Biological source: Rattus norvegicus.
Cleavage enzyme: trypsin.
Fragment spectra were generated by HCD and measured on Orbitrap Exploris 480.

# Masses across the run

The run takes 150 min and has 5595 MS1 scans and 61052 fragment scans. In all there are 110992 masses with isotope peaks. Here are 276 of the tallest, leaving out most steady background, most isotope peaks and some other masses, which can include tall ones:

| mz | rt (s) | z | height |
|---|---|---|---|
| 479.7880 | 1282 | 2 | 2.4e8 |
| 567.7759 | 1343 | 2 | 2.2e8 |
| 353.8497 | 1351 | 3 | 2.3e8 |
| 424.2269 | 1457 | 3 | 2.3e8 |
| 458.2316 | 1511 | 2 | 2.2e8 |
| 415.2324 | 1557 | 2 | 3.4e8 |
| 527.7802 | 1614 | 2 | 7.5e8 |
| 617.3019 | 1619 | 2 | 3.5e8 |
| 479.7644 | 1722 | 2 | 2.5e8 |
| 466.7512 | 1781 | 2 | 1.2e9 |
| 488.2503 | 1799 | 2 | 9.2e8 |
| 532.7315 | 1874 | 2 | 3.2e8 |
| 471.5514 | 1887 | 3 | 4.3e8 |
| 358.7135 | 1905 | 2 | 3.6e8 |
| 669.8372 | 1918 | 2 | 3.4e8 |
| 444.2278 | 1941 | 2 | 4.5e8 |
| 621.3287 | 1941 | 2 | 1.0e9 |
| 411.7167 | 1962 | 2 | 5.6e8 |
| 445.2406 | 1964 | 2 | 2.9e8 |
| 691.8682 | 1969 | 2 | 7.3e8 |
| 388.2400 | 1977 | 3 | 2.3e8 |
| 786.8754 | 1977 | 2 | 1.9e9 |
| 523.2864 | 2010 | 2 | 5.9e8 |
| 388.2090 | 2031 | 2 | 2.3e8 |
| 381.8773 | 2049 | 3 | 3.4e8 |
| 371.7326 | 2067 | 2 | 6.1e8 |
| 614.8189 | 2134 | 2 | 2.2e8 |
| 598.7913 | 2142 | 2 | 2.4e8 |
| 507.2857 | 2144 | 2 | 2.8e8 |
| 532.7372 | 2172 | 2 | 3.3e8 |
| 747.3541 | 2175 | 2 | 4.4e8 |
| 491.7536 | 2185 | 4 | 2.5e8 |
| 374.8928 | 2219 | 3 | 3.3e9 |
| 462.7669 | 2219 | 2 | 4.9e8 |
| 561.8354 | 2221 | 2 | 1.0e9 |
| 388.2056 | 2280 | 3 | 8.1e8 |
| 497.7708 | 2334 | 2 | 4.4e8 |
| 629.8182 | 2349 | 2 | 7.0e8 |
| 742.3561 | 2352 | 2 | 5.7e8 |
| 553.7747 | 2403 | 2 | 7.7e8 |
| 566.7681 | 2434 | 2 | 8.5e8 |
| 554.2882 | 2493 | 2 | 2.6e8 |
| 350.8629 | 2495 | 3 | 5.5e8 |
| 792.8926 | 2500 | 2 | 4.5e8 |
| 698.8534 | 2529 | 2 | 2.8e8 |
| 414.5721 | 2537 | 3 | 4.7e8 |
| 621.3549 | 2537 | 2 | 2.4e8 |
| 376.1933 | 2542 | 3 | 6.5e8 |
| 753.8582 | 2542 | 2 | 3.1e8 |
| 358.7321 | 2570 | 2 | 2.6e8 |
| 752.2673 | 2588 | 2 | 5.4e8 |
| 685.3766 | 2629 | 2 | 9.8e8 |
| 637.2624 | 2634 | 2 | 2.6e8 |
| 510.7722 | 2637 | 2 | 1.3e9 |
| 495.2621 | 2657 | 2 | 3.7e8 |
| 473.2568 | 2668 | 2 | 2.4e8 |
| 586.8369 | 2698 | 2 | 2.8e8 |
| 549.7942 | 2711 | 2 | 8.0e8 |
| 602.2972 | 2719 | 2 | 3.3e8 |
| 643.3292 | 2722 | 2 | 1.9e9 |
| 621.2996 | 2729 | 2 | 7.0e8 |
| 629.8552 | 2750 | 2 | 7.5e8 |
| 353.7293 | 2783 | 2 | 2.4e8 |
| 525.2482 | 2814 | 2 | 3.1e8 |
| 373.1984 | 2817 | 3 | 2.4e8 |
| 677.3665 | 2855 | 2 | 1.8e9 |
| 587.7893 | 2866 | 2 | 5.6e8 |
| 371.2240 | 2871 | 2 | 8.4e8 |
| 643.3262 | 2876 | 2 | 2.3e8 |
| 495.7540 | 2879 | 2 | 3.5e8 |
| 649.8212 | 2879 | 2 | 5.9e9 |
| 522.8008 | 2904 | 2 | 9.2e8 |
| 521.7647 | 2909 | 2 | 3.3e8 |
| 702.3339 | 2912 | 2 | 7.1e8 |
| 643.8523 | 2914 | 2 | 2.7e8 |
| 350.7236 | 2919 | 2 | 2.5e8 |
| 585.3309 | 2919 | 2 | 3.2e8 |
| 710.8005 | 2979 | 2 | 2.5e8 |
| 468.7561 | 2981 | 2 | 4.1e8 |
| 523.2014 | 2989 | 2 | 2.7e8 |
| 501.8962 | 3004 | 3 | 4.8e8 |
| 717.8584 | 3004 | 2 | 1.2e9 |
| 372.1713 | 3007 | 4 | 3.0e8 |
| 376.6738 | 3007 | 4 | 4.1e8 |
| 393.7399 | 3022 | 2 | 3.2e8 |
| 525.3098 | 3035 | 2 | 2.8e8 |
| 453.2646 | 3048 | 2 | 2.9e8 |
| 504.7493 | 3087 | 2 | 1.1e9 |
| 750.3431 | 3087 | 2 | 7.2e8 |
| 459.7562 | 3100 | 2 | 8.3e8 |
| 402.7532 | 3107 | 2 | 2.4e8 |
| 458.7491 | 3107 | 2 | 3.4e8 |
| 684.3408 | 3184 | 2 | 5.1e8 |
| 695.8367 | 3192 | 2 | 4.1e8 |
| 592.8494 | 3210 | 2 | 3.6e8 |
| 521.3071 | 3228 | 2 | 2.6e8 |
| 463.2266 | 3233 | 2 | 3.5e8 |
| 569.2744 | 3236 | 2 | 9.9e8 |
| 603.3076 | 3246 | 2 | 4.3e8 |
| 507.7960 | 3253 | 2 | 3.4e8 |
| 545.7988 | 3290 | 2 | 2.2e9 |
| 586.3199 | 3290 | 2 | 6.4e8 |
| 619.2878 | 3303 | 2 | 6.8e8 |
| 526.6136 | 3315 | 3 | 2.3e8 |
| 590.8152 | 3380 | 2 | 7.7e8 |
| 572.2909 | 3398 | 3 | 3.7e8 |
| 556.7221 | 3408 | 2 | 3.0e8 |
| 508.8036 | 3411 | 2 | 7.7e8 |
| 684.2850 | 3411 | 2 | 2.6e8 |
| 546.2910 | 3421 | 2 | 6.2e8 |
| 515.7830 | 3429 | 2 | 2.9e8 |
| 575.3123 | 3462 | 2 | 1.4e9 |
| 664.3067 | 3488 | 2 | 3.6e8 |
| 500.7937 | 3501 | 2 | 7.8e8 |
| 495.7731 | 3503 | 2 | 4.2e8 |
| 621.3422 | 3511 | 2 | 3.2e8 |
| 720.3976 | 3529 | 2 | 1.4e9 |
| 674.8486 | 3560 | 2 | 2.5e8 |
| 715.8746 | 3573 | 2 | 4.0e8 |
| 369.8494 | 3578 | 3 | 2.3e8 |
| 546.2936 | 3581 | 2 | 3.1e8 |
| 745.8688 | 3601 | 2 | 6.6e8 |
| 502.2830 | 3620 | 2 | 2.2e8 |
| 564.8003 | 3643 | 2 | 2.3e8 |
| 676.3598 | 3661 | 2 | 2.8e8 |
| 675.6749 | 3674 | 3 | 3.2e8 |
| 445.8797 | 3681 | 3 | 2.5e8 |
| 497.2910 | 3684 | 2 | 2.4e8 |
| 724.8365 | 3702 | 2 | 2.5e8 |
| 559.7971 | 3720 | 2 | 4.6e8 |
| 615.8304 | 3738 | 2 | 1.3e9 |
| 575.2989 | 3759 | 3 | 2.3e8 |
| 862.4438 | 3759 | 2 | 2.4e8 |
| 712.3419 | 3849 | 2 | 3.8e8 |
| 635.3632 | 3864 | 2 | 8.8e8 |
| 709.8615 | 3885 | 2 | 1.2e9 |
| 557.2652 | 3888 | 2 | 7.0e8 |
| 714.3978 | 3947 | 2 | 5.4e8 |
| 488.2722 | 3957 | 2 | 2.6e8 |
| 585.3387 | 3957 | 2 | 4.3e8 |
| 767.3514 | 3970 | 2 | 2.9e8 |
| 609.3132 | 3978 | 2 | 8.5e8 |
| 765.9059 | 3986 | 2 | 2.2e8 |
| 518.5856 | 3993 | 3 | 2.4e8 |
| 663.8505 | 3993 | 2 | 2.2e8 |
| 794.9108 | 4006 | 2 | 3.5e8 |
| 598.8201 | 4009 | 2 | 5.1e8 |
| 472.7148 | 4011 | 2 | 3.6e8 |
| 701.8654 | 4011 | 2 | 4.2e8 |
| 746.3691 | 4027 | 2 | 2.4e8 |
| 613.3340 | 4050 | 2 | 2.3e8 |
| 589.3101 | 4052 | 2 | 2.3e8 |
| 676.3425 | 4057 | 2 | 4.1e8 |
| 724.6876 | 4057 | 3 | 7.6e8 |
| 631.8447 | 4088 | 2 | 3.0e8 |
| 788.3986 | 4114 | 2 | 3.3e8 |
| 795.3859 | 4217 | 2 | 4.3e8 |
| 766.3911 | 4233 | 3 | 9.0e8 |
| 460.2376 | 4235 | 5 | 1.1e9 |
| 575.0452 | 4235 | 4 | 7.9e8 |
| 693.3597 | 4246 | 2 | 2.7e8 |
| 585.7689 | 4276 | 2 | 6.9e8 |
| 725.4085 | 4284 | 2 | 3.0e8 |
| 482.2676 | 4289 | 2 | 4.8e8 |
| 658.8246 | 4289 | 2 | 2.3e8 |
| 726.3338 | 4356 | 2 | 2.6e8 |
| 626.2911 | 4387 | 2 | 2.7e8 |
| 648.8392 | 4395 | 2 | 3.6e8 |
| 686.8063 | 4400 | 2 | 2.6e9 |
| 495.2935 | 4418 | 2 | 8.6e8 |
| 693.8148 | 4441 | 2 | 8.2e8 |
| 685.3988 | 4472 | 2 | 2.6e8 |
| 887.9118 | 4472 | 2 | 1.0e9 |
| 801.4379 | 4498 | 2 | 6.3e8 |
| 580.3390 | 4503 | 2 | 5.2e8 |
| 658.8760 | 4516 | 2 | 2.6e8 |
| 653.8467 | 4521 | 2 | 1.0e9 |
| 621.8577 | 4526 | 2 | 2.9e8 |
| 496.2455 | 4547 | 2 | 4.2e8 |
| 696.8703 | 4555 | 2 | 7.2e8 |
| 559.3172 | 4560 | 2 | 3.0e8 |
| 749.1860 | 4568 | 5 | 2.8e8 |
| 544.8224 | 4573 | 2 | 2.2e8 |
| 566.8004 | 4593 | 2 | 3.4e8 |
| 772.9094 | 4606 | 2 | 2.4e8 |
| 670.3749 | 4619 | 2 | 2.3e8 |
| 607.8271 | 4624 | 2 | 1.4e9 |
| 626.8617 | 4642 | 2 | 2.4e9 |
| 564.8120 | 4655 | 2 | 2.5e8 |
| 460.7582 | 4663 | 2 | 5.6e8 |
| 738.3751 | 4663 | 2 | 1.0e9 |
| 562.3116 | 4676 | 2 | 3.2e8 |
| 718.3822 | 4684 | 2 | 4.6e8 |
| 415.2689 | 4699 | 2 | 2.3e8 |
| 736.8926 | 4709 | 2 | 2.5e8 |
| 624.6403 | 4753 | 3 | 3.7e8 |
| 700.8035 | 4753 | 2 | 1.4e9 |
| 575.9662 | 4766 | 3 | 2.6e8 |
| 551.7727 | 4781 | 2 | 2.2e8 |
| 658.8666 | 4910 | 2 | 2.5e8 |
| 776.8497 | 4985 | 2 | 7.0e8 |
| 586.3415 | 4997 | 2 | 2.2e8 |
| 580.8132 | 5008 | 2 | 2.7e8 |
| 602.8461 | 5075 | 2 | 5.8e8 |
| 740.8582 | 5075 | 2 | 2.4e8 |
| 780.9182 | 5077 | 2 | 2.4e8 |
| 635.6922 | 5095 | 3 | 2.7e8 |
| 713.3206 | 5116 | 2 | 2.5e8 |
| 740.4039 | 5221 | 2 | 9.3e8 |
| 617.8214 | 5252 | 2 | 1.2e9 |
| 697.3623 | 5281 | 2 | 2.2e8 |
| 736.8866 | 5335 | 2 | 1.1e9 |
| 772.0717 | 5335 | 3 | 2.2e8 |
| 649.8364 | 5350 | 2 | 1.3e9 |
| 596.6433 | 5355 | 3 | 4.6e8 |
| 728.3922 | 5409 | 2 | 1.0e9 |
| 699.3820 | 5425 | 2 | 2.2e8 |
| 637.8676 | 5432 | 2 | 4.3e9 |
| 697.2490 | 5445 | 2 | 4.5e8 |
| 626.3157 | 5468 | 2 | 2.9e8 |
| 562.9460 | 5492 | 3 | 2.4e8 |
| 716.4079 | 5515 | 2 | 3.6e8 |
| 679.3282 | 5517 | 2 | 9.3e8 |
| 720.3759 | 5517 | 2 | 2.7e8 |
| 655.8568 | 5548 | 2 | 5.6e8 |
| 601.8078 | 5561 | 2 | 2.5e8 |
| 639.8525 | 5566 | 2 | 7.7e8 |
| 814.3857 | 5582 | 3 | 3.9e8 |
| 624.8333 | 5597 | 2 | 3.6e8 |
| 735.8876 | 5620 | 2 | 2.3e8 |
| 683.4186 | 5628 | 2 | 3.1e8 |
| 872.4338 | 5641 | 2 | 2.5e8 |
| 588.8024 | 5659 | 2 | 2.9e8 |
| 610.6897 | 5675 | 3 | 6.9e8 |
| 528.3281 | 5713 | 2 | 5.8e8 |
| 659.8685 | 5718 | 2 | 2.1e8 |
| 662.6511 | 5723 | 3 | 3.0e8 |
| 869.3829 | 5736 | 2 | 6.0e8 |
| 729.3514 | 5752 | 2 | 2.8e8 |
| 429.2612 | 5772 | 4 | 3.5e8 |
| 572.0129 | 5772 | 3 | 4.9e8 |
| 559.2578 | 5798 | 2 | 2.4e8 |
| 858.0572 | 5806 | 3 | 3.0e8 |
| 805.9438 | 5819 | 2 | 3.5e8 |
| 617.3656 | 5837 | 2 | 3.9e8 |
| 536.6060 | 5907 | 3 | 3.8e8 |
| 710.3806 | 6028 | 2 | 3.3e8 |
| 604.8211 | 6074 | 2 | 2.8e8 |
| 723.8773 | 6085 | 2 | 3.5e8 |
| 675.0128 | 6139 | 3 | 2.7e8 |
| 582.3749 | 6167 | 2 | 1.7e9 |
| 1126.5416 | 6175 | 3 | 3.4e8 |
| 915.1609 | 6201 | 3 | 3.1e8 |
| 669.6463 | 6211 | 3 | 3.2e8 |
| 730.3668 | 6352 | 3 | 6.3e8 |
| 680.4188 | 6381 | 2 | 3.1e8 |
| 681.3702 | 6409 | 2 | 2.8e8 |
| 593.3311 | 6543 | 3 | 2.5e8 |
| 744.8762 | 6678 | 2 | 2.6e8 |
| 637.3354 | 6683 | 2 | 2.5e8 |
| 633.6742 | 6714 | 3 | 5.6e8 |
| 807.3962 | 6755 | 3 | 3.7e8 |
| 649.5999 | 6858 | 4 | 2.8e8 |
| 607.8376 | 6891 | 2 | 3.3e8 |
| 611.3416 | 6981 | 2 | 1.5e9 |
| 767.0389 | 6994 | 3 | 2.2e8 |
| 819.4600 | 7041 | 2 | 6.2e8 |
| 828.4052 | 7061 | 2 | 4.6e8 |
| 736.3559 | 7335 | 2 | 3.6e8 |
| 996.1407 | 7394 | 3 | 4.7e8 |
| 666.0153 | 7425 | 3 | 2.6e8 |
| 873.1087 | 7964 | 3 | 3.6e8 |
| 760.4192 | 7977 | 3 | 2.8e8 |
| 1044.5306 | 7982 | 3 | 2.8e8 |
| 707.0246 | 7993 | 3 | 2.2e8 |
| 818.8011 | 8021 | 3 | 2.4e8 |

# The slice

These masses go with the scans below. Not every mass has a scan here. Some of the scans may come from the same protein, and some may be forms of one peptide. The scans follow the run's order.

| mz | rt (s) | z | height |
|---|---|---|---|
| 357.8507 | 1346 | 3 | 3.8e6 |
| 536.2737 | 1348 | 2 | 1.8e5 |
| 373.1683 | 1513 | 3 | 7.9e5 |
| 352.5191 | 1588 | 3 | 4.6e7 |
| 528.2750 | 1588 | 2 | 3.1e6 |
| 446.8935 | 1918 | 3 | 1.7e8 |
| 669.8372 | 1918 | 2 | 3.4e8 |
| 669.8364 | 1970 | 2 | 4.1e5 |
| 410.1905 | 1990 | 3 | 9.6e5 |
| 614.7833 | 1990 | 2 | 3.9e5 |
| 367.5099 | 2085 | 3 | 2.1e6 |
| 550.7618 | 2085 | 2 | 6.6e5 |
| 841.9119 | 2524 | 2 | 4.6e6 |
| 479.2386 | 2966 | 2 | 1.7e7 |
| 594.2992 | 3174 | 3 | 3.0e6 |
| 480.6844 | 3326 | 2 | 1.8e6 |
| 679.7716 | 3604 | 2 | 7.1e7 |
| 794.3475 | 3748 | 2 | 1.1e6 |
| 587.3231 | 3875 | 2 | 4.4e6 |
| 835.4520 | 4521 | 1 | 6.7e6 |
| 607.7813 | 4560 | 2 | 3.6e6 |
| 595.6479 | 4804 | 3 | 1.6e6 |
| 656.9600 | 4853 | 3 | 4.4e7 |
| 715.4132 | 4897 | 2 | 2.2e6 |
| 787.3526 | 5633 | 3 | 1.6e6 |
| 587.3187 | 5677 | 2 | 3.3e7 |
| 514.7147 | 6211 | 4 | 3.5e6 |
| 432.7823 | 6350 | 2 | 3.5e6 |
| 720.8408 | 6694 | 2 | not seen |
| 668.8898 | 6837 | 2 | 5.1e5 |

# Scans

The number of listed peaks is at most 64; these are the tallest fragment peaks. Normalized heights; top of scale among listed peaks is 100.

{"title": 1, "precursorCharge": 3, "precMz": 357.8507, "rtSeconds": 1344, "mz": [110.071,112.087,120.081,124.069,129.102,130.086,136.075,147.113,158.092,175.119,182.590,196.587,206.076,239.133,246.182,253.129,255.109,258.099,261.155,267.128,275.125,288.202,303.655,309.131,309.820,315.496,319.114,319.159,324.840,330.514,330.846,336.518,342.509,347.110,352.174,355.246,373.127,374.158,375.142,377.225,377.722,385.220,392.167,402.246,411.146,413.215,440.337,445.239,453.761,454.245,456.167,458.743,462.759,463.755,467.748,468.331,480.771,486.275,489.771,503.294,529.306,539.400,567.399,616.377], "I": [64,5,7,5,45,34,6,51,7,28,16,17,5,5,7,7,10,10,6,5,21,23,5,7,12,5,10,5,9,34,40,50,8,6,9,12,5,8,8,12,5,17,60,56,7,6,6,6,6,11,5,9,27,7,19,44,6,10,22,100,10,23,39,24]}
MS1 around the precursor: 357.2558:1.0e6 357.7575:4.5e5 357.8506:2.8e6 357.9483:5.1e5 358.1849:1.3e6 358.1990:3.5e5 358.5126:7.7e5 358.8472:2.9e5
ID: M(ox)GNHLTNLR - 0.99
Protein: Ferritin light chain 1 (Ftl1, P02793) (or a close relative)
Identified fragments: 110.071 (imm(H)); 112.087 (imm(R-17)); 158.092 (y1-17); 175.119 (y1); 255.109 (b3-64); 288.202 (y2); 309.131 (int. GNH); 336.518 (prec-64^3+); 352.174 (prec-17^3+); 377.225 (y6^2+); 385.220 (y3-17); 392.167 (b4-64); 402.246 (y3); 454.245 (y8-17^2+); 456.167 (b4); 462.759 (y8^2+); 486.275 (y4-17); 503.294 (y4); 616.377 (y5)

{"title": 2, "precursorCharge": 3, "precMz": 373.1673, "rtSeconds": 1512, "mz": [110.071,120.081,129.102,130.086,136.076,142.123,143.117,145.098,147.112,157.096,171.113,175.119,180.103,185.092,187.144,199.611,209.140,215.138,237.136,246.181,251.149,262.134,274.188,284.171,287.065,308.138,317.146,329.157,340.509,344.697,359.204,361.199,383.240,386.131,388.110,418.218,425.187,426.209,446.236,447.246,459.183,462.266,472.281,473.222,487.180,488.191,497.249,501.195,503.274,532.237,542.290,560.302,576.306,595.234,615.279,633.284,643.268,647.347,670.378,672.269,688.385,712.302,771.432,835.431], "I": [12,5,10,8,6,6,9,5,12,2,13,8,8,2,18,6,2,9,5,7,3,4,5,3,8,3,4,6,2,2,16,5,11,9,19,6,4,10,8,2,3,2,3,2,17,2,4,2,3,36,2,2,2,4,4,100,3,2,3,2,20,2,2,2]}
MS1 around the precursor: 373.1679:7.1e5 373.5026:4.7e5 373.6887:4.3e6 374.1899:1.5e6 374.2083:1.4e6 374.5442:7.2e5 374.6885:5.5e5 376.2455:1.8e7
ID: GDRPPC(mmts)SPSR - 0.90
Protein: Polypyrimidine tract-binding protein 3 (Ptbp3, Q9Z118)
Identified fragments: 175.119 (y1); 180.103 (y3^2+); 262.134 (b5^2+); 329.157 (b3); 359.204 (y3); 426.209 (b4); 446.236 (y4); 473.222 (y8^2+); 595.234 (y5); 672.269 (b6)

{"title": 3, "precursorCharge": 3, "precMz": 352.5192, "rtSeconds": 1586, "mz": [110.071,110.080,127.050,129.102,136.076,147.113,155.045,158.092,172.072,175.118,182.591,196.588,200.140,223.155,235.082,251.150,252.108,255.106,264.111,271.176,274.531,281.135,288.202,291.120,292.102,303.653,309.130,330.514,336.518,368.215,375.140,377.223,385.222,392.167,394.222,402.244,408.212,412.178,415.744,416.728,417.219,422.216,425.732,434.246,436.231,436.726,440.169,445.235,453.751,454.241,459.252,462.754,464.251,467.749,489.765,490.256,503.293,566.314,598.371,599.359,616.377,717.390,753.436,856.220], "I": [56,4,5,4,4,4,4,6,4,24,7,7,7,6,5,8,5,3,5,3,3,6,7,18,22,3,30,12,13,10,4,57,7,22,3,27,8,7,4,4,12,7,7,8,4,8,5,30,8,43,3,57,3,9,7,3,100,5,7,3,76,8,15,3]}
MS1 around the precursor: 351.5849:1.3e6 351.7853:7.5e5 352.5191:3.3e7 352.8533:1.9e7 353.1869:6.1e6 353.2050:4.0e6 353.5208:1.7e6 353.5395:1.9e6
Relative to scan 1, this peptide measures about 15.99 Da lighter. The peaks in common include that scan's y1, y2, y3, y4, y5, y6^2+ and y8^2+. Shifted by that mass: that scan's b4 to 440.169.
ID: MGNHLTNLR - 0.99
Protein: Ferritin light chain 1 (Ftl1, P02793) (or a close relative)
Identified fragments: 110.071 (imm(H)); 158.092 (y1-17); 172.072 (int. GN); 175.118 (y1); 223.155 (int. HL-28); 251.150 (int. HL); 252.108 (int. NH); 271.176 (y2-17); 288.202 (y2); 309.130 (int. GNH); 368.215 (y6-18^2+); 377.223 (y6^2+); 385.222 (y3-17); 402.244 (y3); 412.178 (a4); 422.216 (int. GNHL); 425.732 (y7-17^2+); 434.246 (y7^2+); 440.169 (b4); 453.751 (y8-18^2+); 454.241 (y8-17^2+); 462.754 (y8^2+); 503.293 (y4); 598.371 (y5-18); 616.377 (y5); 753.436 (y6)

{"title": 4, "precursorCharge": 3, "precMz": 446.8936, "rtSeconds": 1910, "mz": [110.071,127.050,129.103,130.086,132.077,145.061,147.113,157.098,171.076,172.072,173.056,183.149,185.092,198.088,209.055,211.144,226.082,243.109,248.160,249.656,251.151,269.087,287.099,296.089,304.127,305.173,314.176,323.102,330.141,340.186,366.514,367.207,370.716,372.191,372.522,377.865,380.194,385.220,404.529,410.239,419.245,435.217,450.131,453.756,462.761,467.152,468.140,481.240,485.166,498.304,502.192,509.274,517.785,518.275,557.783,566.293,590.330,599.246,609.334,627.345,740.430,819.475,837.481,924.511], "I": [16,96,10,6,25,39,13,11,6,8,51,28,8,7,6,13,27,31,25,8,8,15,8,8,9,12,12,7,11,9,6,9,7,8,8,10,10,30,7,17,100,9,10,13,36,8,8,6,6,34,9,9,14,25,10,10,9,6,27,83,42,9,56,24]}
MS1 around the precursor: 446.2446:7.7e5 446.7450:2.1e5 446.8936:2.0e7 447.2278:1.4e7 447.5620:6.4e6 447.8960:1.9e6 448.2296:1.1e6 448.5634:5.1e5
ID: GDNQSPIELHTK - 0.99
Protein: Carbonic anhydrase 3 (Ca3, P14141)
Identified fragments: 110.071 (imm(H)); 129.103 (y1-18); 130.086 (y1-17); 145.061 (a2); 147.113 (y1); 157.098 (int. SP-28); 173.056 (b2); 183.149 (int. PI-28); 185.092 (int. SP); 211.144 (int. PI); 243.109 (int. NQ); 248.160 (y2); 249.656 (y4^2+); 251.151 (int. LH); 269.087 (b3-18); 287.099 (b3); 305.173 (y5-18^2+); 314.176 (y5^2+); 330.141 (int. NQS); 340.186 (int. PIE); 367.207 (y3-18); 370.716 (y6^2+); 380.194 (int. ELH); 385.220 (y3); 410.239 (y7-18^2+); 419.245 (y7^2+); 453.756 (y8-18^2+); 462.761 (y8^2+); 481.240 (int. ELHT); 485.166 (b5-17); 498.304 (y4); 502.192 (b5); 517.785 (y9-18^2+); 518.275 (y9-17^2+); 590.330 (int. PIELH); 599.246 (b6); 609.334 (y5-18); 627.345 (y5); 740.430 (y6); 819.475 (y7-18); 837.481 (y7); 924.511 (y8)

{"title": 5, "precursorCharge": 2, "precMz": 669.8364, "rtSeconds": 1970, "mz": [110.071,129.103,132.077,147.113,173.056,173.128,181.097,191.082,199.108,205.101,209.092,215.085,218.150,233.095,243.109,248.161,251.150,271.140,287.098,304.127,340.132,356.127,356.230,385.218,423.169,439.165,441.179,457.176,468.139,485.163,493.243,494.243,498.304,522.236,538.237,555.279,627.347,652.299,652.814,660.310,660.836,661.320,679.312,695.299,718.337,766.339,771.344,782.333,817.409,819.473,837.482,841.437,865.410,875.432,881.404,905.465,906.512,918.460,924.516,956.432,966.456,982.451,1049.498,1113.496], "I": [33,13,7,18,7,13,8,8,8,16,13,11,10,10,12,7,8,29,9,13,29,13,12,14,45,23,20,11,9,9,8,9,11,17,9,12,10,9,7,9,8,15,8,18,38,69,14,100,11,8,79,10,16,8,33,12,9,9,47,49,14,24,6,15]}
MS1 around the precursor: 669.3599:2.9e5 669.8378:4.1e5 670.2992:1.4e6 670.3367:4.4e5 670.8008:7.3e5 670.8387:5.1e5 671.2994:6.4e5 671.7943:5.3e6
The same neutral mass as scan 4, at another charge. The peaks in common include scan 4's b3, y1, y2, y3, y4, y5, y7 and y8.
ID: GDNQSPIELHTK - 0.99
Protein: Carbonic anhydrase 3 (Ca3, P14141)
Identified fragments: 110.071 (imm(H)); 129.103 (y1-18); 147.113 (y1); 173.056 (b2); 248.161 (y2); 287.098 (b3); 385.218 (y3); 485.163 (b5-17); 498.304 (y4); 627.347 (y5); 660.836 (prec-18^2+); 661.320 (prec-17^2+); 695.299 (b7-17); 819.473 (y7-18); 837.482 (y7); 906.512 (y8-18); 924.516 (y8)
Likely interfering peptide: EPMTVSSDQM(ox)AK, charge 2, m/z 670.29; its peaks: 218.150 (y2); 493.243 (y4); 782.333 (y7); 881.404 (y8); 982.451 (y9); 1113.496 (y10)

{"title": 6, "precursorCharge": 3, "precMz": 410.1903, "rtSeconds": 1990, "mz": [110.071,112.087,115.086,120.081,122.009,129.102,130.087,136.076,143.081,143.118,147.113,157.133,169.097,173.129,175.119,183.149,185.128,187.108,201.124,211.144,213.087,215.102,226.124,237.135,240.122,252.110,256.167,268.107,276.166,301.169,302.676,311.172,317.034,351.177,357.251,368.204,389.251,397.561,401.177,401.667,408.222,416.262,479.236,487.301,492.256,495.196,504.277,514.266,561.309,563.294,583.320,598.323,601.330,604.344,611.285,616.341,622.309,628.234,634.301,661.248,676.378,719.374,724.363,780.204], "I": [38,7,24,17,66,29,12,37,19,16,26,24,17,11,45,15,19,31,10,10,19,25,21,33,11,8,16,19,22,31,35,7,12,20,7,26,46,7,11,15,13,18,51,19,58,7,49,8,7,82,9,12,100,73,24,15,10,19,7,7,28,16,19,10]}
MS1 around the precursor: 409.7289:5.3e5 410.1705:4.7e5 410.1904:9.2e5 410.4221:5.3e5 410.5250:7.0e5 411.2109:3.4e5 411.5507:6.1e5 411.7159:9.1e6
ID: VHNQC(mmts)PDITR - 0.99
Protein: Carboxypeptidase N catalytic chain (Cpn1, Q9EQV8)
Identified fragments: 110.071 (imm(H)); 112.087 (imm(R-17)); 175.119 (y1); 237.135 (b2); 240.122 (b4^2+); 276.166 (y2); 301.169 (y5^2+); 351.177 (b3); 389.251 (y3); 479.236 (b4); 504.277 (y4); 583.320 (y5-18); 601.330 (y5); 628.234 (b5)

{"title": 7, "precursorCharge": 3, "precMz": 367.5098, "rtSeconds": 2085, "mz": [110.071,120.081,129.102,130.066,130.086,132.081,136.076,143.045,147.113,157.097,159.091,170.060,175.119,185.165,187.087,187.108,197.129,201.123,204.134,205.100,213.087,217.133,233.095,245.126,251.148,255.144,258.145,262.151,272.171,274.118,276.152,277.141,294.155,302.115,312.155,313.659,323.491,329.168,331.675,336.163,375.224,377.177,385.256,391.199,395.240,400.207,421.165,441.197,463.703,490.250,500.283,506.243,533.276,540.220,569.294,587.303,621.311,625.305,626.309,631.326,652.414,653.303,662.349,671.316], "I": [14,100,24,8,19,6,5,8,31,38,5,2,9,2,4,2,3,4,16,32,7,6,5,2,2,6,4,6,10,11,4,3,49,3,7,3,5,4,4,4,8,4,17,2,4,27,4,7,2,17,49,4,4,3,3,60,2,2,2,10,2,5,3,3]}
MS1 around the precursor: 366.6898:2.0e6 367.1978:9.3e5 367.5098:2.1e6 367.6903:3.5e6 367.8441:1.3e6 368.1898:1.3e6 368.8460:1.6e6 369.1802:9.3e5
ID: DWHRPC(mmts)LK - 0.99
Protein: Cysteine-rich protein 1 (Crip1, P63255)
Identified fragments: 110.071 (imm(H)); 129.102 (y1-18); 130.086 (y1-17); 147.113 (y1); 159.091 (imm(W)); 205.100 (y3^2+); 274.118 (a2); 302.115 (b2); 329.168 (y7^3+); 331.675 (y5^2+); 400.207 (y6^2+); 421.165 (b6^2+); 506.243 (y4); 540.220 (int. HRPC(mmts)); 662.349 (y5)

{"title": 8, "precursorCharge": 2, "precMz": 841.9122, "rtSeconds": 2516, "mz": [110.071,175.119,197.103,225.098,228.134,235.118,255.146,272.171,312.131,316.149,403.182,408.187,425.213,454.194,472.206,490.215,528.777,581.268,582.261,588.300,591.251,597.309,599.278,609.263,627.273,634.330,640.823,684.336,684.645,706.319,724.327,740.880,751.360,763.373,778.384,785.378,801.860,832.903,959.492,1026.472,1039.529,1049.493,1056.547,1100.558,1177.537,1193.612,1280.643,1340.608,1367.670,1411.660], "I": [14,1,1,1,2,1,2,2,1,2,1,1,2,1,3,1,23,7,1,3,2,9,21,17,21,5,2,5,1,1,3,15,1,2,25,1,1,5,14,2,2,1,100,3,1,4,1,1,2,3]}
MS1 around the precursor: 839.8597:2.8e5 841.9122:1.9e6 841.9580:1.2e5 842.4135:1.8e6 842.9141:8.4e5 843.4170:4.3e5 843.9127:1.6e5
ID: SDISSHPPVEGAYAPR - 0.99
Protein: Staphylococcal nuclease domain-containing protein 1 (Snd1, Q66X93)
Identified fragments: 110.071 (imm(H)); 175.119 (y1); 197.103 (int. SH-28); 225.098 (int. SH); 235.118 (int. HP); 255.146 (y2-17); 272.171 (y2); 312.131 (int. SSH); 316.149 (b3); 403.182 (b4); 425.213 (int. ISSH); 472.206 (b5-18); 490.215 (b5); 528.777 (y10^2+); 588.300 (y11-18^2+); 597.309 (y11^2+); 599.278 (a6); 609.263 (b6-18); 627.273 (b6); 634.330 (y6); 640.823 (y12^2+); 684.336 (y13^2+); 706.319 (b14^2+); 724.327 (b7); 740.880 (y14^2+); 763.373 (y7); 832.903 (prec-18^2+); 959.492 (y9); 1039.529 (y10-17); 1049.493 (b10); 1056.547 (y10); 1177.537 (b12); 1193.612 (y11); 1280.643 (y12); 1340.608 (b13); 1367.670 (y13); 1411.660 (b14)

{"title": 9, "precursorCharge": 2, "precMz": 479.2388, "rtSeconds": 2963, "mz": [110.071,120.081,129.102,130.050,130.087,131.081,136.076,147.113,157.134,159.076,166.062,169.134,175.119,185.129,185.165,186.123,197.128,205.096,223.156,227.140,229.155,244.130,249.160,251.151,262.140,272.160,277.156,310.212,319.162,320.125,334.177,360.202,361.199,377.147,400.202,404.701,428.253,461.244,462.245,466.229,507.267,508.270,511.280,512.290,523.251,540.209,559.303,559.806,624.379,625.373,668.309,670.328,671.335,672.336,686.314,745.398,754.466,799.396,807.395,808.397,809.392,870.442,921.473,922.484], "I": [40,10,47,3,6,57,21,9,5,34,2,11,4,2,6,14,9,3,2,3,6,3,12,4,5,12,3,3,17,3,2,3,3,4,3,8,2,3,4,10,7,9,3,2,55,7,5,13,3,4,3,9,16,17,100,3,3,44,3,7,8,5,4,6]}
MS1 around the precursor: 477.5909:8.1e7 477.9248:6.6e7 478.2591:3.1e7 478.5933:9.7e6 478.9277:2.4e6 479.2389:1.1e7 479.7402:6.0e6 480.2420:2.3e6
ID: SAIYGFGDK - 0.99
Protein: Saccharopine dehydrogenase-like oxidoreductase (Sccpdh, Q6AY30)
Identified fragments: 120.081 (imm(F)); 129.102 (y1-18); 130.087 (y1-17); 131.081 (a2); 136.076 (imm(Y)); 147.113 (y1); 157.134 (int. AI-28); 159.076 (b2); 185.129 (int. AI); 205.096 (int. GF); 244.130 (y2-18); 249.160 (int. IY-28); 262.140 (y2); 272.160 (b3); 277.156 (int. IY); 319.162 (y3); 320.125 (int. FGD); 334.177 (int. IYG); 377.147 (int. GFGD); 400.202 (y7^2+); 466.229 (y4); 523.251 (y5); 668.309 (y6-18); 686.314 (y6); 799.396 (y7); 870.442 (y8)

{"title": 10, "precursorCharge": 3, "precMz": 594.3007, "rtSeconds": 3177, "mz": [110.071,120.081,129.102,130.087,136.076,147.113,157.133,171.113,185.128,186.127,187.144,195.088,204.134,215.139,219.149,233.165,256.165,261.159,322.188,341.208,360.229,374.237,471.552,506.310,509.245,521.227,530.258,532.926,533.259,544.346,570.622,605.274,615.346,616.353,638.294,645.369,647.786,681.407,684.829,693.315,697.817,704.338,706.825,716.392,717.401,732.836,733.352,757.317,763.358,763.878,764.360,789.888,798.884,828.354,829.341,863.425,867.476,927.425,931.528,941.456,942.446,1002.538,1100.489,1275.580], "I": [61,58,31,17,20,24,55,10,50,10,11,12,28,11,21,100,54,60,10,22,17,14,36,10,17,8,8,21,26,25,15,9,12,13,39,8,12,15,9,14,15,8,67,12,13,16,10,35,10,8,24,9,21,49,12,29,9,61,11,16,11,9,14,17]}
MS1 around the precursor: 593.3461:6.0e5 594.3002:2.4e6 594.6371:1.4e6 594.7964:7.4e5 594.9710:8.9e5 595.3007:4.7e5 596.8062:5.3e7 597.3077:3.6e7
ID: ALALHGTC(mmts)TGEHGIGLGK - 0.99
Protein: D-lactate dehydrogenase (cytochrome) (Ldhd, A0ABK0LS46)
Identified fragments: 110.071 (imm(H)); 129.102 (y1-18); 130.087 (y1-17); 147.113 (y1); 157.133 (a2); 171.113 (int. GI); 185.128 (b2); 195.088 (int. HG); 204.134 (y2); 256.165 (b3); 322.188 (int. ALH); 341.208 (y7^2+); 374.237 (y4); 506.310 (b5); 509.245 (y15^3+); 532.926 (y16^3+); 533.259 (y16^3+ 13C); 544.346 (y6); 570.622 (y17^3+); 638.294 (y13^2+); 647.786 (b13^2+); 681.407 (y7); 697.817 (y14-18^2+); 704.338 (b14^2+); 706.825 (y14^2+); 732.836 (b15^2+); 763.358 (y15^2+); 789.888 (y16-18^2+); 798.884 (y16^2+); 867.476 (y9); 1100.489 (b11); 1275.580 (y13)

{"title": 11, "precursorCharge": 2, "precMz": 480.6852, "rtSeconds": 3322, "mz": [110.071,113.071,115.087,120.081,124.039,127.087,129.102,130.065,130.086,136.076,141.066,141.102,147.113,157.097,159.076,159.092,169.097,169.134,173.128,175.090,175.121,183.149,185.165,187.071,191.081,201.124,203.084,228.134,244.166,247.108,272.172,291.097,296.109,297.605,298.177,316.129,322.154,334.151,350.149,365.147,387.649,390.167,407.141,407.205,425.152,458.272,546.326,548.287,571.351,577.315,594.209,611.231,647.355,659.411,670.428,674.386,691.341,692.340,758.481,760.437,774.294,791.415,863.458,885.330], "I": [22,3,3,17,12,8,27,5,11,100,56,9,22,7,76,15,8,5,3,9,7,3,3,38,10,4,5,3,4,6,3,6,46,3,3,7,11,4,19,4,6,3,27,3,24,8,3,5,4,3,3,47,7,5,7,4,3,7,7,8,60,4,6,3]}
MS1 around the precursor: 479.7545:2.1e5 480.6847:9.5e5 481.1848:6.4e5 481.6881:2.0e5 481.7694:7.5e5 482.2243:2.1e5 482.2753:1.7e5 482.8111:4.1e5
ID: GEYWEC(mmts)K - 0.98
Protein: Oxysterol-binding protein (Osbp, D4A9D8)
Identified fragments: 129.102 (y1-18); 130.086 (y1-17); 136.076 (imm(Y)); 147.113 (y1); 159.076 (a2); 159.092 (imm(W)); 187.071 (b2); 296.109 (y2); 297.605 (y4-17^2+); 316.129 (int. WE); 322.154 (int. YW-28); 350.149 (int. YW); 387.649 (y5^2+); 407.141 (y3-18); 425.152 (y3); 594.209 (y4-17); 611.231 (y4); 774.294 (y5); 885.330 (y6-18)

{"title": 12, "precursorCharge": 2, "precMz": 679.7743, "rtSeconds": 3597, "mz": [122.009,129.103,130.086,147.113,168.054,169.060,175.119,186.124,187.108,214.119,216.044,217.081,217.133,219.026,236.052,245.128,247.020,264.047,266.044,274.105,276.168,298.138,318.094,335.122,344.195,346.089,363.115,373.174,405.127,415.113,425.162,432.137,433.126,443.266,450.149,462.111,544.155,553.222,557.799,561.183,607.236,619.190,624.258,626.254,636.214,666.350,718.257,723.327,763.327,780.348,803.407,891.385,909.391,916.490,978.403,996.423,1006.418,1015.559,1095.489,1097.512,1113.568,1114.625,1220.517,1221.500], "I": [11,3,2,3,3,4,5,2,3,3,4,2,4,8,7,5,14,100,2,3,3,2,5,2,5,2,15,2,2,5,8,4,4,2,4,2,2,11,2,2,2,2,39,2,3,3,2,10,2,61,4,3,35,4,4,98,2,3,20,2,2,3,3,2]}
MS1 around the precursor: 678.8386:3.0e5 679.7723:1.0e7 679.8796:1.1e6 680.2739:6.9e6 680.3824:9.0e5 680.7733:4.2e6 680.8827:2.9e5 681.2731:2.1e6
ID: C(mmts)NVSEGVAQC(mmts)TR - 0.99
Protein: Triosephosphate isomerase (Tpi1, P48500)
Identified fragments: 122.009 (a1); 175.119 (y1); 186.124 (int. NV-28); 187.108 (int. VS); 214.119 (int. NV); 217.081 (int. SE); 236.052 (a2); 247.020 (b2-17); 264.047 (b2); 274.105 (int. SEG); 276.168 (y2); 335.122 (a3); 346.089 (b3-17); 363.115 (b3); 373.174 (int. VSEG); 425.162 (y3); 432.137 (b4-18); 450.149 (b4); 553.222 (y4); 561.183 (b5-18); 607.236 (y5-17); 619.190 (b6-17); 624.258 (y5); 636.214 (b6); 718.257 (b7-17); 723.327 (y6); 763.327 (y7-17); 780.348 (y7); 891.385 (y8-18); 909.391 (y8); 996.423 (y9); 1095.489 (y10)

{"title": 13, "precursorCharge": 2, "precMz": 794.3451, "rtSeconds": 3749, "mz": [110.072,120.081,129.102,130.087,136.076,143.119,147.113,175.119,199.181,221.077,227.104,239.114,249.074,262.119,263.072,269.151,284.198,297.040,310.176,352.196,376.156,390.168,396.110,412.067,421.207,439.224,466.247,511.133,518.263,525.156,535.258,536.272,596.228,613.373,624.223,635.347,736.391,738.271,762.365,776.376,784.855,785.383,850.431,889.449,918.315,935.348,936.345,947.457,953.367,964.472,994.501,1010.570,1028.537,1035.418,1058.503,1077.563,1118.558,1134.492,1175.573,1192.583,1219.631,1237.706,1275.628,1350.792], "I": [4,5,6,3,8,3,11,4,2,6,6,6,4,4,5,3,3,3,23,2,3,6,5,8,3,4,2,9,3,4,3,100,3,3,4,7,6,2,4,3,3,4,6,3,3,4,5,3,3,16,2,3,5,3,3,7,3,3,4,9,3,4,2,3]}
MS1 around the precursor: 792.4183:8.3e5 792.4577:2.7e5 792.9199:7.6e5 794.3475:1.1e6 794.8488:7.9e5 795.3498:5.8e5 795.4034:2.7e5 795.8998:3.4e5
ID: VC(mmts)M(ox)DLNNTVPEYK - 0.99
Protein: Guanine deaminase (Gda, Q9WTT6)
Identified fragments: 129.102 (y1-18); 130.087 (y1-17); 136.076 (imm(Y)); 147.113 (y1); 221.077 (a2); 227.104 (int. PE); 249.074 (b2); 263.072 (int. M(ox)D); 297.040 (int. C(mmts)M(ox)); 310.176 (y2); 376.156 (int. M(ox)DL); 390.168 (int. PEY); 396.110 (b3); 412.067 (int. C(mmts)M(ox)D); 421.207 (y3-18); 439.224 (y3); 511.133 (b4); 518.263 (y4-18); 525.156 (int. C(mmts)M(ox)DL); 536.272 (y4); 596.228 (a5); 624.223 (b5); 635.347 (y5); 736.391 (y6); 738.271 (b6); 850.431 (y7); 935.348 (b8-18); 947.457 (y8-17); 953.367 (b8); 964.472 (y8); 1077.563 (y9); 1175.573 (y10-17); 1192.583 (y10); 1275.628 (y11-64)

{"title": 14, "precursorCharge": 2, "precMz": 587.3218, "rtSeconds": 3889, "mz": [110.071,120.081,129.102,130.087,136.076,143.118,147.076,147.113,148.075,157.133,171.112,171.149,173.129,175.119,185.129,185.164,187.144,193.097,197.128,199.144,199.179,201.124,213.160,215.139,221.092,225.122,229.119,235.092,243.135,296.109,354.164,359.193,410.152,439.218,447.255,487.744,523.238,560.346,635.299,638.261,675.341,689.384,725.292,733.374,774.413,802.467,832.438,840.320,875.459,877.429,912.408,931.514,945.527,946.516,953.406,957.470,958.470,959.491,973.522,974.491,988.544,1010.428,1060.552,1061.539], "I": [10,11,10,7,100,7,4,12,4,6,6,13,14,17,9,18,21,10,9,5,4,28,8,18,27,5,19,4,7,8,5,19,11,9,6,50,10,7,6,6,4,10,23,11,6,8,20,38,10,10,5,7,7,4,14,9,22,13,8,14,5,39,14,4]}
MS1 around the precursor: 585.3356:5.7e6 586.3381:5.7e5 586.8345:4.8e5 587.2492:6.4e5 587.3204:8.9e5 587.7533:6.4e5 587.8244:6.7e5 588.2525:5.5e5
ID: ELELELAQTK - 0.90
Protein: RAB GTPase activating protein 1 (Rabgap1, D3ZX42)
Identified fragments: 129.102 (y1-18); 130.087 (y1-17); 147.113 (y1); 215.139 (a2); 225.122 (b2-18); 243.135 (b2); 354.164 (b3-18); 359.193 (y3-17); 447.255 (y4); 560.346 (y5); 689.384 (y6); 802.467 (y7); 931.514 (y8)

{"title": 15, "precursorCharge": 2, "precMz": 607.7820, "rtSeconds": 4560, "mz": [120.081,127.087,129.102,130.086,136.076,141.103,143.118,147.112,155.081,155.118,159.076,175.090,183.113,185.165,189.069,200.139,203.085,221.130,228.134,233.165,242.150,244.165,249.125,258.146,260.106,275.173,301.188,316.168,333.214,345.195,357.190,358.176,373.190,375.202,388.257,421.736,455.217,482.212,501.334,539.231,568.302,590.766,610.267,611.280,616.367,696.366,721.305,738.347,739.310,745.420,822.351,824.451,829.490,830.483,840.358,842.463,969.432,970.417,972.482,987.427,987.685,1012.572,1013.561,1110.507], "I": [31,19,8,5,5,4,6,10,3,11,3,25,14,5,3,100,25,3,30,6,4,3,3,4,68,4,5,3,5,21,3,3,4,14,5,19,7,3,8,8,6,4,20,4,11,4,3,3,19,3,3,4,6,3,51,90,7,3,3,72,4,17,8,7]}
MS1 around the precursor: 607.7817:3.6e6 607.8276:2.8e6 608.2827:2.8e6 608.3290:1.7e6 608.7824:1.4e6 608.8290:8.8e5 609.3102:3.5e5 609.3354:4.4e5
ID: NLFTEAGC(mmts)SVK - 0.99
Protein: Polypyrimidine tract-binding protein 3 (Ptbp3, Q9Z118)
Identified fragments: 120.081 (imm(F)); 129.102 (y1-18); 130.086 (y1-17); 147.112 (y1); 200.139 (a2); 221.130 (int. FT-28); 228.134 (b2); 249.125 (int. FT); 333.214 (y3); 357.190 (b3-18); 358.176 (b3-17); 375.202 (b3); 482.212 (y4); 539.231 (y5); 610.267 (y6); 721.305 (y7-18); 739.310 (y7); 822.351 (y8-18); 840.358 (y8); 987.427 (y9)
Likely interfering peptide: AMGLPEDLIQK, charge 2, m/z 607.83; its peaks: 203.085 (b2); 260.106 (b3); 275.173 (y2); 373.190 (b4); 388.257 (y3); 616.367 (y5); 842.463 (y7); 1012.572 (y9)

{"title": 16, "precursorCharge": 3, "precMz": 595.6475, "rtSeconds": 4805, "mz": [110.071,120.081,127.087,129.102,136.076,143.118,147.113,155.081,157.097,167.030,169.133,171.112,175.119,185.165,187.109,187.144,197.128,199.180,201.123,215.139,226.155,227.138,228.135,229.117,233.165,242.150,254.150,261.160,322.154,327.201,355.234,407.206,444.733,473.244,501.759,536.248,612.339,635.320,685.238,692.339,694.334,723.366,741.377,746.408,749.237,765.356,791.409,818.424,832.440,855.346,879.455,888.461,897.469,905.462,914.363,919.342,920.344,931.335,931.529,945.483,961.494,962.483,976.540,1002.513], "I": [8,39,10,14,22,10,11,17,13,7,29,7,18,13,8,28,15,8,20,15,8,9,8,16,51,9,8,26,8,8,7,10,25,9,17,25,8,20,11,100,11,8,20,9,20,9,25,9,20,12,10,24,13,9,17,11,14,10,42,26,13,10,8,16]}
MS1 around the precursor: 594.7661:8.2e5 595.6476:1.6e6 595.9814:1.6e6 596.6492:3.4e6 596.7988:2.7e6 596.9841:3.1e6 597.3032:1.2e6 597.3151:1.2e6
ID: QLLQEEVGPVGVETMR - 0.99
Protein: D-lactate dehydrogenase (cytochrome) (Ldhd, A0ABK0LS46)
Identified fragments: 175.119 (y1); 242.150 (b2); 254.150 (int. VGP); 355.234 (b3); 407.206 (y3); 444.733 (y8^2+); 473.244 (y9^2+); 536.248 (y4); 612.339 (b5); 635.320 (y5); 692.339 (y6); 723.366 (b6-18); 741.377 (b6); 791.409 (y7); 879.455 (b8-18); 888.461 (y8); 897.469 (b8); 945.483 (y9)

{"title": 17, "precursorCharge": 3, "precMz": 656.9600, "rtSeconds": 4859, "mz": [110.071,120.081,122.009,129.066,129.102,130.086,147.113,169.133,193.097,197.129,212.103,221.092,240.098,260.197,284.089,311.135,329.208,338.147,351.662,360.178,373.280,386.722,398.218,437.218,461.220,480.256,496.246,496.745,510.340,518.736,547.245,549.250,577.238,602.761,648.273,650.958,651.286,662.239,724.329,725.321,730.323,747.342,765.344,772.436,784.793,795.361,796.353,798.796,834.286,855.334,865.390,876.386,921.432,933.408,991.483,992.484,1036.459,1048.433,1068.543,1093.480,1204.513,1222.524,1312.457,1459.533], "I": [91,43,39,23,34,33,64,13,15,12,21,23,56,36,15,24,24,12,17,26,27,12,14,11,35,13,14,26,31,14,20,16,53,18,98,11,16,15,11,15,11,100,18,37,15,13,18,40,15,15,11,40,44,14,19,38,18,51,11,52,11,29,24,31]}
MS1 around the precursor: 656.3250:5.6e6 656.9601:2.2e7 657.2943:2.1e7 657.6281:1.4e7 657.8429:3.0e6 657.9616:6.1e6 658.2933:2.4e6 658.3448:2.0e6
ID: (pyro)-QQAEHAVEGDC(mmts)DFHILK - 0.99
Protein: Alpha-2-HS-glycoprotein (Ahsg, P24090)
Identified fragments: 110.071 (imm(H)); 120.081 (imm(F)); 129.102 (y1-18); 130.086 (y1-17); 147.113 (y1); 212.103 (a2); 240.098 (b2); 260.197 (y2); 311.135 (b3); 329.208 (y5^2+); 338.147 (int. AEH); 373.280 (y3); 386.722 (y6^2+); 398.218 (int. FHI); 437.218 (int. EHAV); 461.220 (y7^2+); 510.340 (y4); 518.736 (y8^2+); 547.245 (y9^2+); 577.238 (b5); 602.761 (y10-18^2+); 648.273 (b6); 650.958 (prec-18^3+); 651.286 (prec-17^3+); 730.323 (b7-17); 747.342 (b7); 765.344 (y13^2+); 772.436 (y6); 798.796 (b14^2+); 855.334 (b15^2+); 865.390 (y15^2+); 876.386 (b8); 921.432 (y7); 933.408 (b9); 1036.459 (y8); 1048.433 (b10); 1093.480 (y9); 1204.513 (y10-18); 1222.524 (y10); 1312.457 (b12); 1459.533 (b13)

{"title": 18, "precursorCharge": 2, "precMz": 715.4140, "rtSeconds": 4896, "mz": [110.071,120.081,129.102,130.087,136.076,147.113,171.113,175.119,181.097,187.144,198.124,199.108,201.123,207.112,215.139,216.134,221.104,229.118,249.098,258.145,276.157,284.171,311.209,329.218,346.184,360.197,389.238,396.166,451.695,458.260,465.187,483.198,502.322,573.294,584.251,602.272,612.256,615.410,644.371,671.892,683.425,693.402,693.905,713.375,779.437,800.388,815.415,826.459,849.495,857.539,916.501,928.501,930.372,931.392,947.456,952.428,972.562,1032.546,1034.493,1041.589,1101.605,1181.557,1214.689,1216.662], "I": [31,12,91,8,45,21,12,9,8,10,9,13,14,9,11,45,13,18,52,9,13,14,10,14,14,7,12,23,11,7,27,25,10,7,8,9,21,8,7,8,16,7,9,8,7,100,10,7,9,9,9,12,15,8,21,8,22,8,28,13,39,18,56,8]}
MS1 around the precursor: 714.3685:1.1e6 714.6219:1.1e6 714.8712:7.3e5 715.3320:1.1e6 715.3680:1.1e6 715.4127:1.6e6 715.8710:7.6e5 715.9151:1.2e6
ID: SKLEDEILLLEK - 0.99
Protein: Melanoma inhibitory activity protein 2 (Mia2, A0A8I5ZSK4)
Identified fragments: 129.102 (y1-18); 130.087 (y1-17); 147.113 (y1); 198.124 (b2-18); 199.108 (b2-17); 216.134 (b2); 258.145 (y2-18); 276.157 (y2); 311.209 (b3-18); 329.218 (b3); 389.238 (y3); 458.260 (b4); 502.322 (y4); 573.294 (b5); 615.410 (y5); 671.892 (y11^2+); 815.415 (b7); 857.539 (y7); 928.501 (b8); 972.562 (y8); 1041.589 (b9); 1101.605 (y9); 1214.689 (y10)

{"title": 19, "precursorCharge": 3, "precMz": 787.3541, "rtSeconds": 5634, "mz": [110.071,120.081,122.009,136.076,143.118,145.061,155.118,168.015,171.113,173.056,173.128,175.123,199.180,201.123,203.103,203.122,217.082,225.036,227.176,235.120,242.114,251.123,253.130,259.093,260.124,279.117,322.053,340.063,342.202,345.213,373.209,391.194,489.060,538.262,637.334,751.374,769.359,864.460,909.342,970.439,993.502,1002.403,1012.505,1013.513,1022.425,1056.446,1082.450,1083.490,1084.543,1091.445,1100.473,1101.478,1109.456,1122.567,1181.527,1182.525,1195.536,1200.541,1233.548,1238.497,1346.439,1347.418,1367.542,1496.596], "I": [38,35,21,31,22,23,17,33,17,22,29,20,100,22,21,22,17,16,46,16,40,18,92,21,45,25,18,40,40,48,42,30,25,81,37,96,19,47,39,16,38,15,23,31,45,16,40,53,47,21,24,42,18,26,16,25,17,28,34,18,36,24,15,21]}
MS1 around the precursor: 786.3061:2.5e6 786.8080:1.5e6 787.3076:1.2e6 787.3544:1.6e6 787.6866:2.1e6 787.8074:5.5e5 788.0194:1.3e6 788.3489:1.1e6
ID: TVMAHGC(mmts)YLSEEELNVFSER - 0.99
Protein: Guanine deaminase (Gda, Q9WTT6)
Identified fragments: 110.071 (imm(H)); 120.081 (imm(F)); 136.076 (imm(Y)); 173.128 (a2); 201.123 (b2); 391.194 (y3); 538.262 (y4); 637.334 (y5); 751.374 (y6); 864.460 (y7); 909.342 (b8); 993.502 (y8); 1022.425 (b9); 1091.445 (b10-18); 1109.456 (b10); 1238.497 (b11); 1367.542 (b12); 1496.596 (b13)

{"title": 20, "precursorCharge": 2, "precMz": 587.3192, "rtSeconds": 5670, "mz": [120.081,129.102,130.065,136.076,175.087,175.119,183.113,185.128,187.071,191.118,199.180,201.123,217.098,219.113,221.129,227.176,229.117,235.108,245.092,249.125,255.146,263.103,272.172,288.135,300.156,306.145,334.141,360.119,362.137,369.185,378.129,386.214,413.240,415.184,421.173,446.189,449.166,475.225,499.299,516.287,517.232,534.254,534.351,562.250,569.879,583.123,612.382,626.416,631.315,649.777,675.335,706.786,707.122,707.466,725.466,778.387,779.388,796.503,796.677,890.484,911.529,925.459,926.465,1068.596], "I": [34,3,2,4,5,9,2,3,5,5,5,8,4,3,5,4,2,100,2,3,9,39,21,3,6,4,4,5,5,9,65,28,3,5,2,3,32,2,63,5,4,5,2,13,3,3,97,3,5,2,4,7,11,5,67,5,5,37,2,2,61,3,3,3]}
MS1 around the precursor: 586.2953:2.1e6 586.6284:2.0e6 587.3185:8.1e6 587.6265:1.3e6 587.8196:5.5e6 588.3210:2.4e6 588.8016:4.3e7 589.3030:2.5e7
ID: DFDALLINPR - 0.99
Protein: Guanine deaminase (Gda, Q9WTT6)
Identified fragments: 120.081 (imm(F)); 175.119 (y1); 185.128 (int. AL); 187.071 (int. DA); 199.180 (int. LL-28); 227.176 (int. LL); 235.108 (a2); 245.092 (b2-18); 255.146 (y2-17); 263.103 (b2); 272.172 (y2); 300.156 (int. DAL); 334.141 (int. FDA); 360.119 (b3-18); 369.185 (y3-17); 378.129 (b3); 386.214 (y3); 413.240 (int. DALL); 421.173 (a4); 449.166 (b4); 499.299 (y4); 534.254 (a5); 562.250 (b5); 612.382 (y5); 675.335 (b6); 725.466 (y6); 796.503 (y7); 911.529 (y8)

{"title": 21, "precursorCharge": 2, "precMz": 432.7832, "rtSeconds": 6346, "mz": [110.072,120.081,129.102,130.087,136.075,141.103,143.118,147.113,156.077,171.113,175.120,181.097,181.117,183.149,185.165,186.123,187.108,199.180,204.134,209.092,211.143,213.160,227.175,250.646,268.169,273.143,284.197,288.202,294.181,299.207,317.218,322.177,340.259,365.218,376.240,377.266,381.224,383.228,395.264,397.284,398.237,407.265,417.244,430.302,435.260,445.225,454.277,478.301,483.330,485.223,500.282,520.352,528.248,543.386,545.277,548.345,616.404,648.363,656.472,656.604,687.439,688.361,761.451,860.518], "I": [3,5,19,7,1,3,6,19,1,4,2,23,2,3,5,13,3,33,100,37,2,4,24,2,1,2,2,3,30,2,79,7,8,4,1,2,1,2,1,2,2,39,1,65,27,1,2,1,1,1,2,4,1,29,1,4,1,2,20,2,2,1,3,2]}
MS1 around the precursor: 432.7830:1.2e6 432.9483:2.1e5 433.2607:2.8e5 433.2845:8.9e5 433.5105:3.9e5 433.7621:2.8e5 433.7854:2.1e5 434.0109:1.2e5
ID: (pyro)-QPLLIIGK - 0.99
Protein: 2-hydroxyacyl-CoA lyase 1 (Hacl1, Q8CHM7)
Identified fragments: 129.102 (y1-18); 130.087 (y1-17); 143.118 (int. IG-28); 147.113 (y1); 171.113 (int. IG); 181.097 (a2); 183.149 (int. PL-28); 186.123 (y2-18); 187.108 (y2-17); 199.180 (int. LL-28); 204.134 (y2); 209.092 (b2); 211.143 (int. PL); 227.175 (int. LL); 284.197 (int. IIG); 294.181 (a3); 299.207 (y3-18); 317.218 (y3); 322.177 (b3); 340.259 (int. LLI); 377.266 (y7^2+); 397.284 (int. LIIG); 407.265 (a4); 430.302 (y4); 435.260 (b4); 520.352 (a5); 543.386 (y5); 548.345 (b5); 656.472 (y6)

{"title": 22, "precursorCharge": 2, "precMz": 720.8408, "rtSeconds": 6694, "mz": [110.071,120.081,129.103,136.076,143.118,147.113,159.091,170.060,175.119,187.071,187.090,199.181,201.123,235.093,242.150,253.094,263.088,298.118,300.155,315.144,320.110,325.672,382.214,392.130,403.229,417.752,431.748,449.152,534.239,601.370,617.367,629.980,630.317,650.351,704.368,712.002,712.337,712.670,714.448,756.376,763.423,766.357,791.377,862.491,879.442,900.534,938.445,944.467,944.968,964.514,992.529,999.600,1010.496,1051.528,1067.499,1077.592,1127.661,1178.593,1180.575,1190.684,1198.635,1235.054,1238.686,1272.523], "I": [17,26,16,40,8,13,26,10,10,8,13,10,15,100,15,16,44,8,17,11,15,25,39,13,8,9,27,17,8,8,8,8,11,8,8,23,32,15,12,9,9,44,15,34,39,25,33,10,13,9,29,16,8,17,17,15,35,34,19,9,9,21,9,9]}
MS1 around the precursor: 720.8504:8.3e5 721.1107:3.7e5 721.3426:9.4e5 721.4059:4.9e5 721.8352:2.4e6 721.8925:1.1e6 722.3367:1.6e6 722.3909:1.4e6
ID: C(mmts)LGELIC(mmts)TLNAAK - 0.99
Protein: Triosephosphate isomerase (Tpi1, P48500)
Identified fragments: 129.103 (y1-18); 147.113 (y1); 201.123 (y2-17); 235.093 (a2); 263.088 (b2); 300.155 (int. LGE); 320.110 (b3); 403.229 (y4); 449.152 (b4); 617.367 (y6); 766.357 (y7); 879.442 (y8); 992.529 (y9); 1178.593 (y11)
Likely interfering peptide: C(mmts)LELFSELAEDK, charge 2, m/z 721.84; its peaks: 392.130 (b3); 791.377 (y7); 938.445 (y8); 1051.528 (y9); 1180.575 (y10)

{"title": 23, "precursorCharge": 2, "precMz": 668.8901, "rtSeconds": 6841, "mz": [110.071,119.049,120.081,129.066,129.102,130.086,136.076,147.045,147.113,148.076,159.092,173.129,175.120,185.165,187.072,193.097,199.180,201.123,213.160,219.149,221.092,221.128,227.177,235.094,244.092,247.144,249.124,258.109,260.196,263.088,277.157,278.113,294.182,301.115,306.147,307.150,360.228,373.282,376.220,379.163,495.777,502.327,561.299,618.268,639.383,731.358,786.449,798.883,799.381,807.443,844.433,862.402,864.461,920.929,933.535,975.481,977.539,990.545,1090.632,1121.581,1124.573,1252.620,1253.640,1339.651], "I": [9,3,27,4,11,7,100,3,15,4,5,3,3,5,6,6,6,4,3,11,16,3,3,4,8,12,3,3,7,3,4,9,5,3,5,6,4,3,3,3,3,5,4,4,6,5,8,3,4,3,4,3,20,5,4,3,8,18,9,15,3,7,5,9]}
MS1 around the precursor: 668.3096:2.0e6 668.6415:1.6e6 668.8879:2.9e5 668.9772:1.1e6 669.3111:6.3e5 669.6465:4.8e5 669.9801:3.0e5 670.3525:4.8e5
ID: FVLLGYLDQLR - 0.98
Protein: DnaJ homolog subfamily C member 16 (Dnajc16, Q5FVM7)
Identified fragments: 120.081 (imm(F)); 136.076 (imm(Y)); 175.120 (y1); 219.149 (a2); 247.144 (b2); 360.228 (b3); 807.443 (y6); 864.461 (y7); 977.539 (y8); 1090.632 (y9)

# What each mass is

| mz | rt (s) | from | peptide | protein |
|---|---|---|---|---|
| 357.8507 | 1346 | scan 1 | M(ox)GNHLTNLR | Ftl1 (or a close relative) |
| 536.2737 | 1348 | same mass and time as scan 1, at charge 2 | M(ox)GNHLTNLR | Ftl1 (or a close relative) |
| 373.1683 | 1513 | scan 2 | GDRPPC(mmts)SPSR | Ptbp3 |
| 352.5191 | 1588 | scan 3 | MGNHLTNLR | Ftl1 (or a close relative) |
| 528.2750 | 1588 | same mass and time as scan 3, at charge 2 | MGNHLTNLR | Ftl1 (or a close relative) |
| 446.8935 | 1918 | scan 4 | GDNQSPIELHTK | Ca3 |
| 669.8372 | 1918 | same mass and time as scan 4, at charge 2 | GDNQSPIELHTK | Ca3 |
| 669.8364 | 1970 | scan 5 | GDNQSPIELHTK | Ca3 |
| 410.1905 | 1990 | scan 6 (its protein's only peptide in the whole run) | VHNQC(mmts)PDITR | Cpn1 (rests on one peptide) |
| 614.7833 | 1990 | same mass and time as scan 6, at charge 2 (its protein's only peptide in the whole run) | VHNQC(mmts)PDITR | Cpn1 (rests on one peptide) |
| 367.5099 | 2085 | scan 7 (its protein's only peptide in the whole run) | DWHRPC(mmts)LK | Crip1 (rests on one peptide) |
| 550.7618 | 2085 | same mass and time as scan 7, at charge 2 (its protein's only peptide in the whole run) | DWHRPC(mmts)LK | Crip1 (rests on one peptide) |
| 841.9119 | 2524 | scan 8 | SDISSHPPVEGAYAPR | Snd1 |
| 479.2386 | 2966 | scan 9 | SAIYGFGDK | Sccpdh |
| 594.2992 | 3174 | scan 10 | ALALHGTC(mmts)TGEHGIGLGK | Ldhd |
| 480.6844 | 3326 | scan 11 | GEYWEC(mmts)K | Osbp |
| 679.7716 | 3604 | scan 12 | C(mmts)NVSEGVAQC(mmts)TR | Tpi1 |
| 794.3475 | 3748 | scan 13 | VC(mmts)M(ox)DLNNTVPEYK | Gda |
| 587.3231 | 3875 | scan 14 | ELELELAQTK | Rabgap1 |
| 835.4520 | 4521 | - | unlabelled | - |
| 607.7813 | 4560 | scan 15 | NLFTEAGC(mmts)SVK | Ptbp3 |
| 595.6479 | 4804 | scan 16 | QLLQEEVGPVGVETMR | Ldhd |
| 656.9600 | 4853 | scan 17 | (pyro)-QQAEHAVEGDC(mmts)DFHILK | Ahsg |
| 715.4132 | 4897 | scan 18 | SKLEDEILLLEK | Mia2 |
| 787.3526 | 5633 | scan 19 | TVMAHGC(mmts)YLSEEELNVFSER | Gda |
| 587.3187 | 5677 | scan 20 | DFDALLINPR | Gda |
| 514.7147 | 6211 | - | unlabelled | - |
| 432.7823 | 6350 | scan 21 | (pyro)-QPLLIIGK | Hacl1 |
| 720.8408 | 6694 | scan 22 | C(mmts)LGELIC(mmts)TLNAAK | Tpi1 |
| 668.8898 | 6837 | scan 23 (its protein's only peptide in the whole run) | FVLLGYLDQLR | Dnajc16 (rests on one peptide) |

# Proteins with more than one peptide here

- Scans 2 and 15: 2 peptides of Polypyrimidine tract-binding protein 3 (Ptbp3, Q9Z118). These scans cover residues 21-30 and 464-474 of its 523 residues.
- Scans 10 and 16: 2 peptides of D-lactate dehydrogenase (cytochrome) (Ldhd, A0ABK0LS46). These scans cover residues 448-465 and 467-482 of its 500 residues.
- Scans 12 and 22: 2 peptides of Triosephosphate isomerase (Tpi1, P48500). These scans cover residues 21-33 and 195-206 of its 249 residues.
- Scans 13, 19 and 20: 3 peptides of Guanine deaminase (Gda, Q9WTT6). These scans cover residues 169-181, 275-294 and 394-403 of its 454 residues.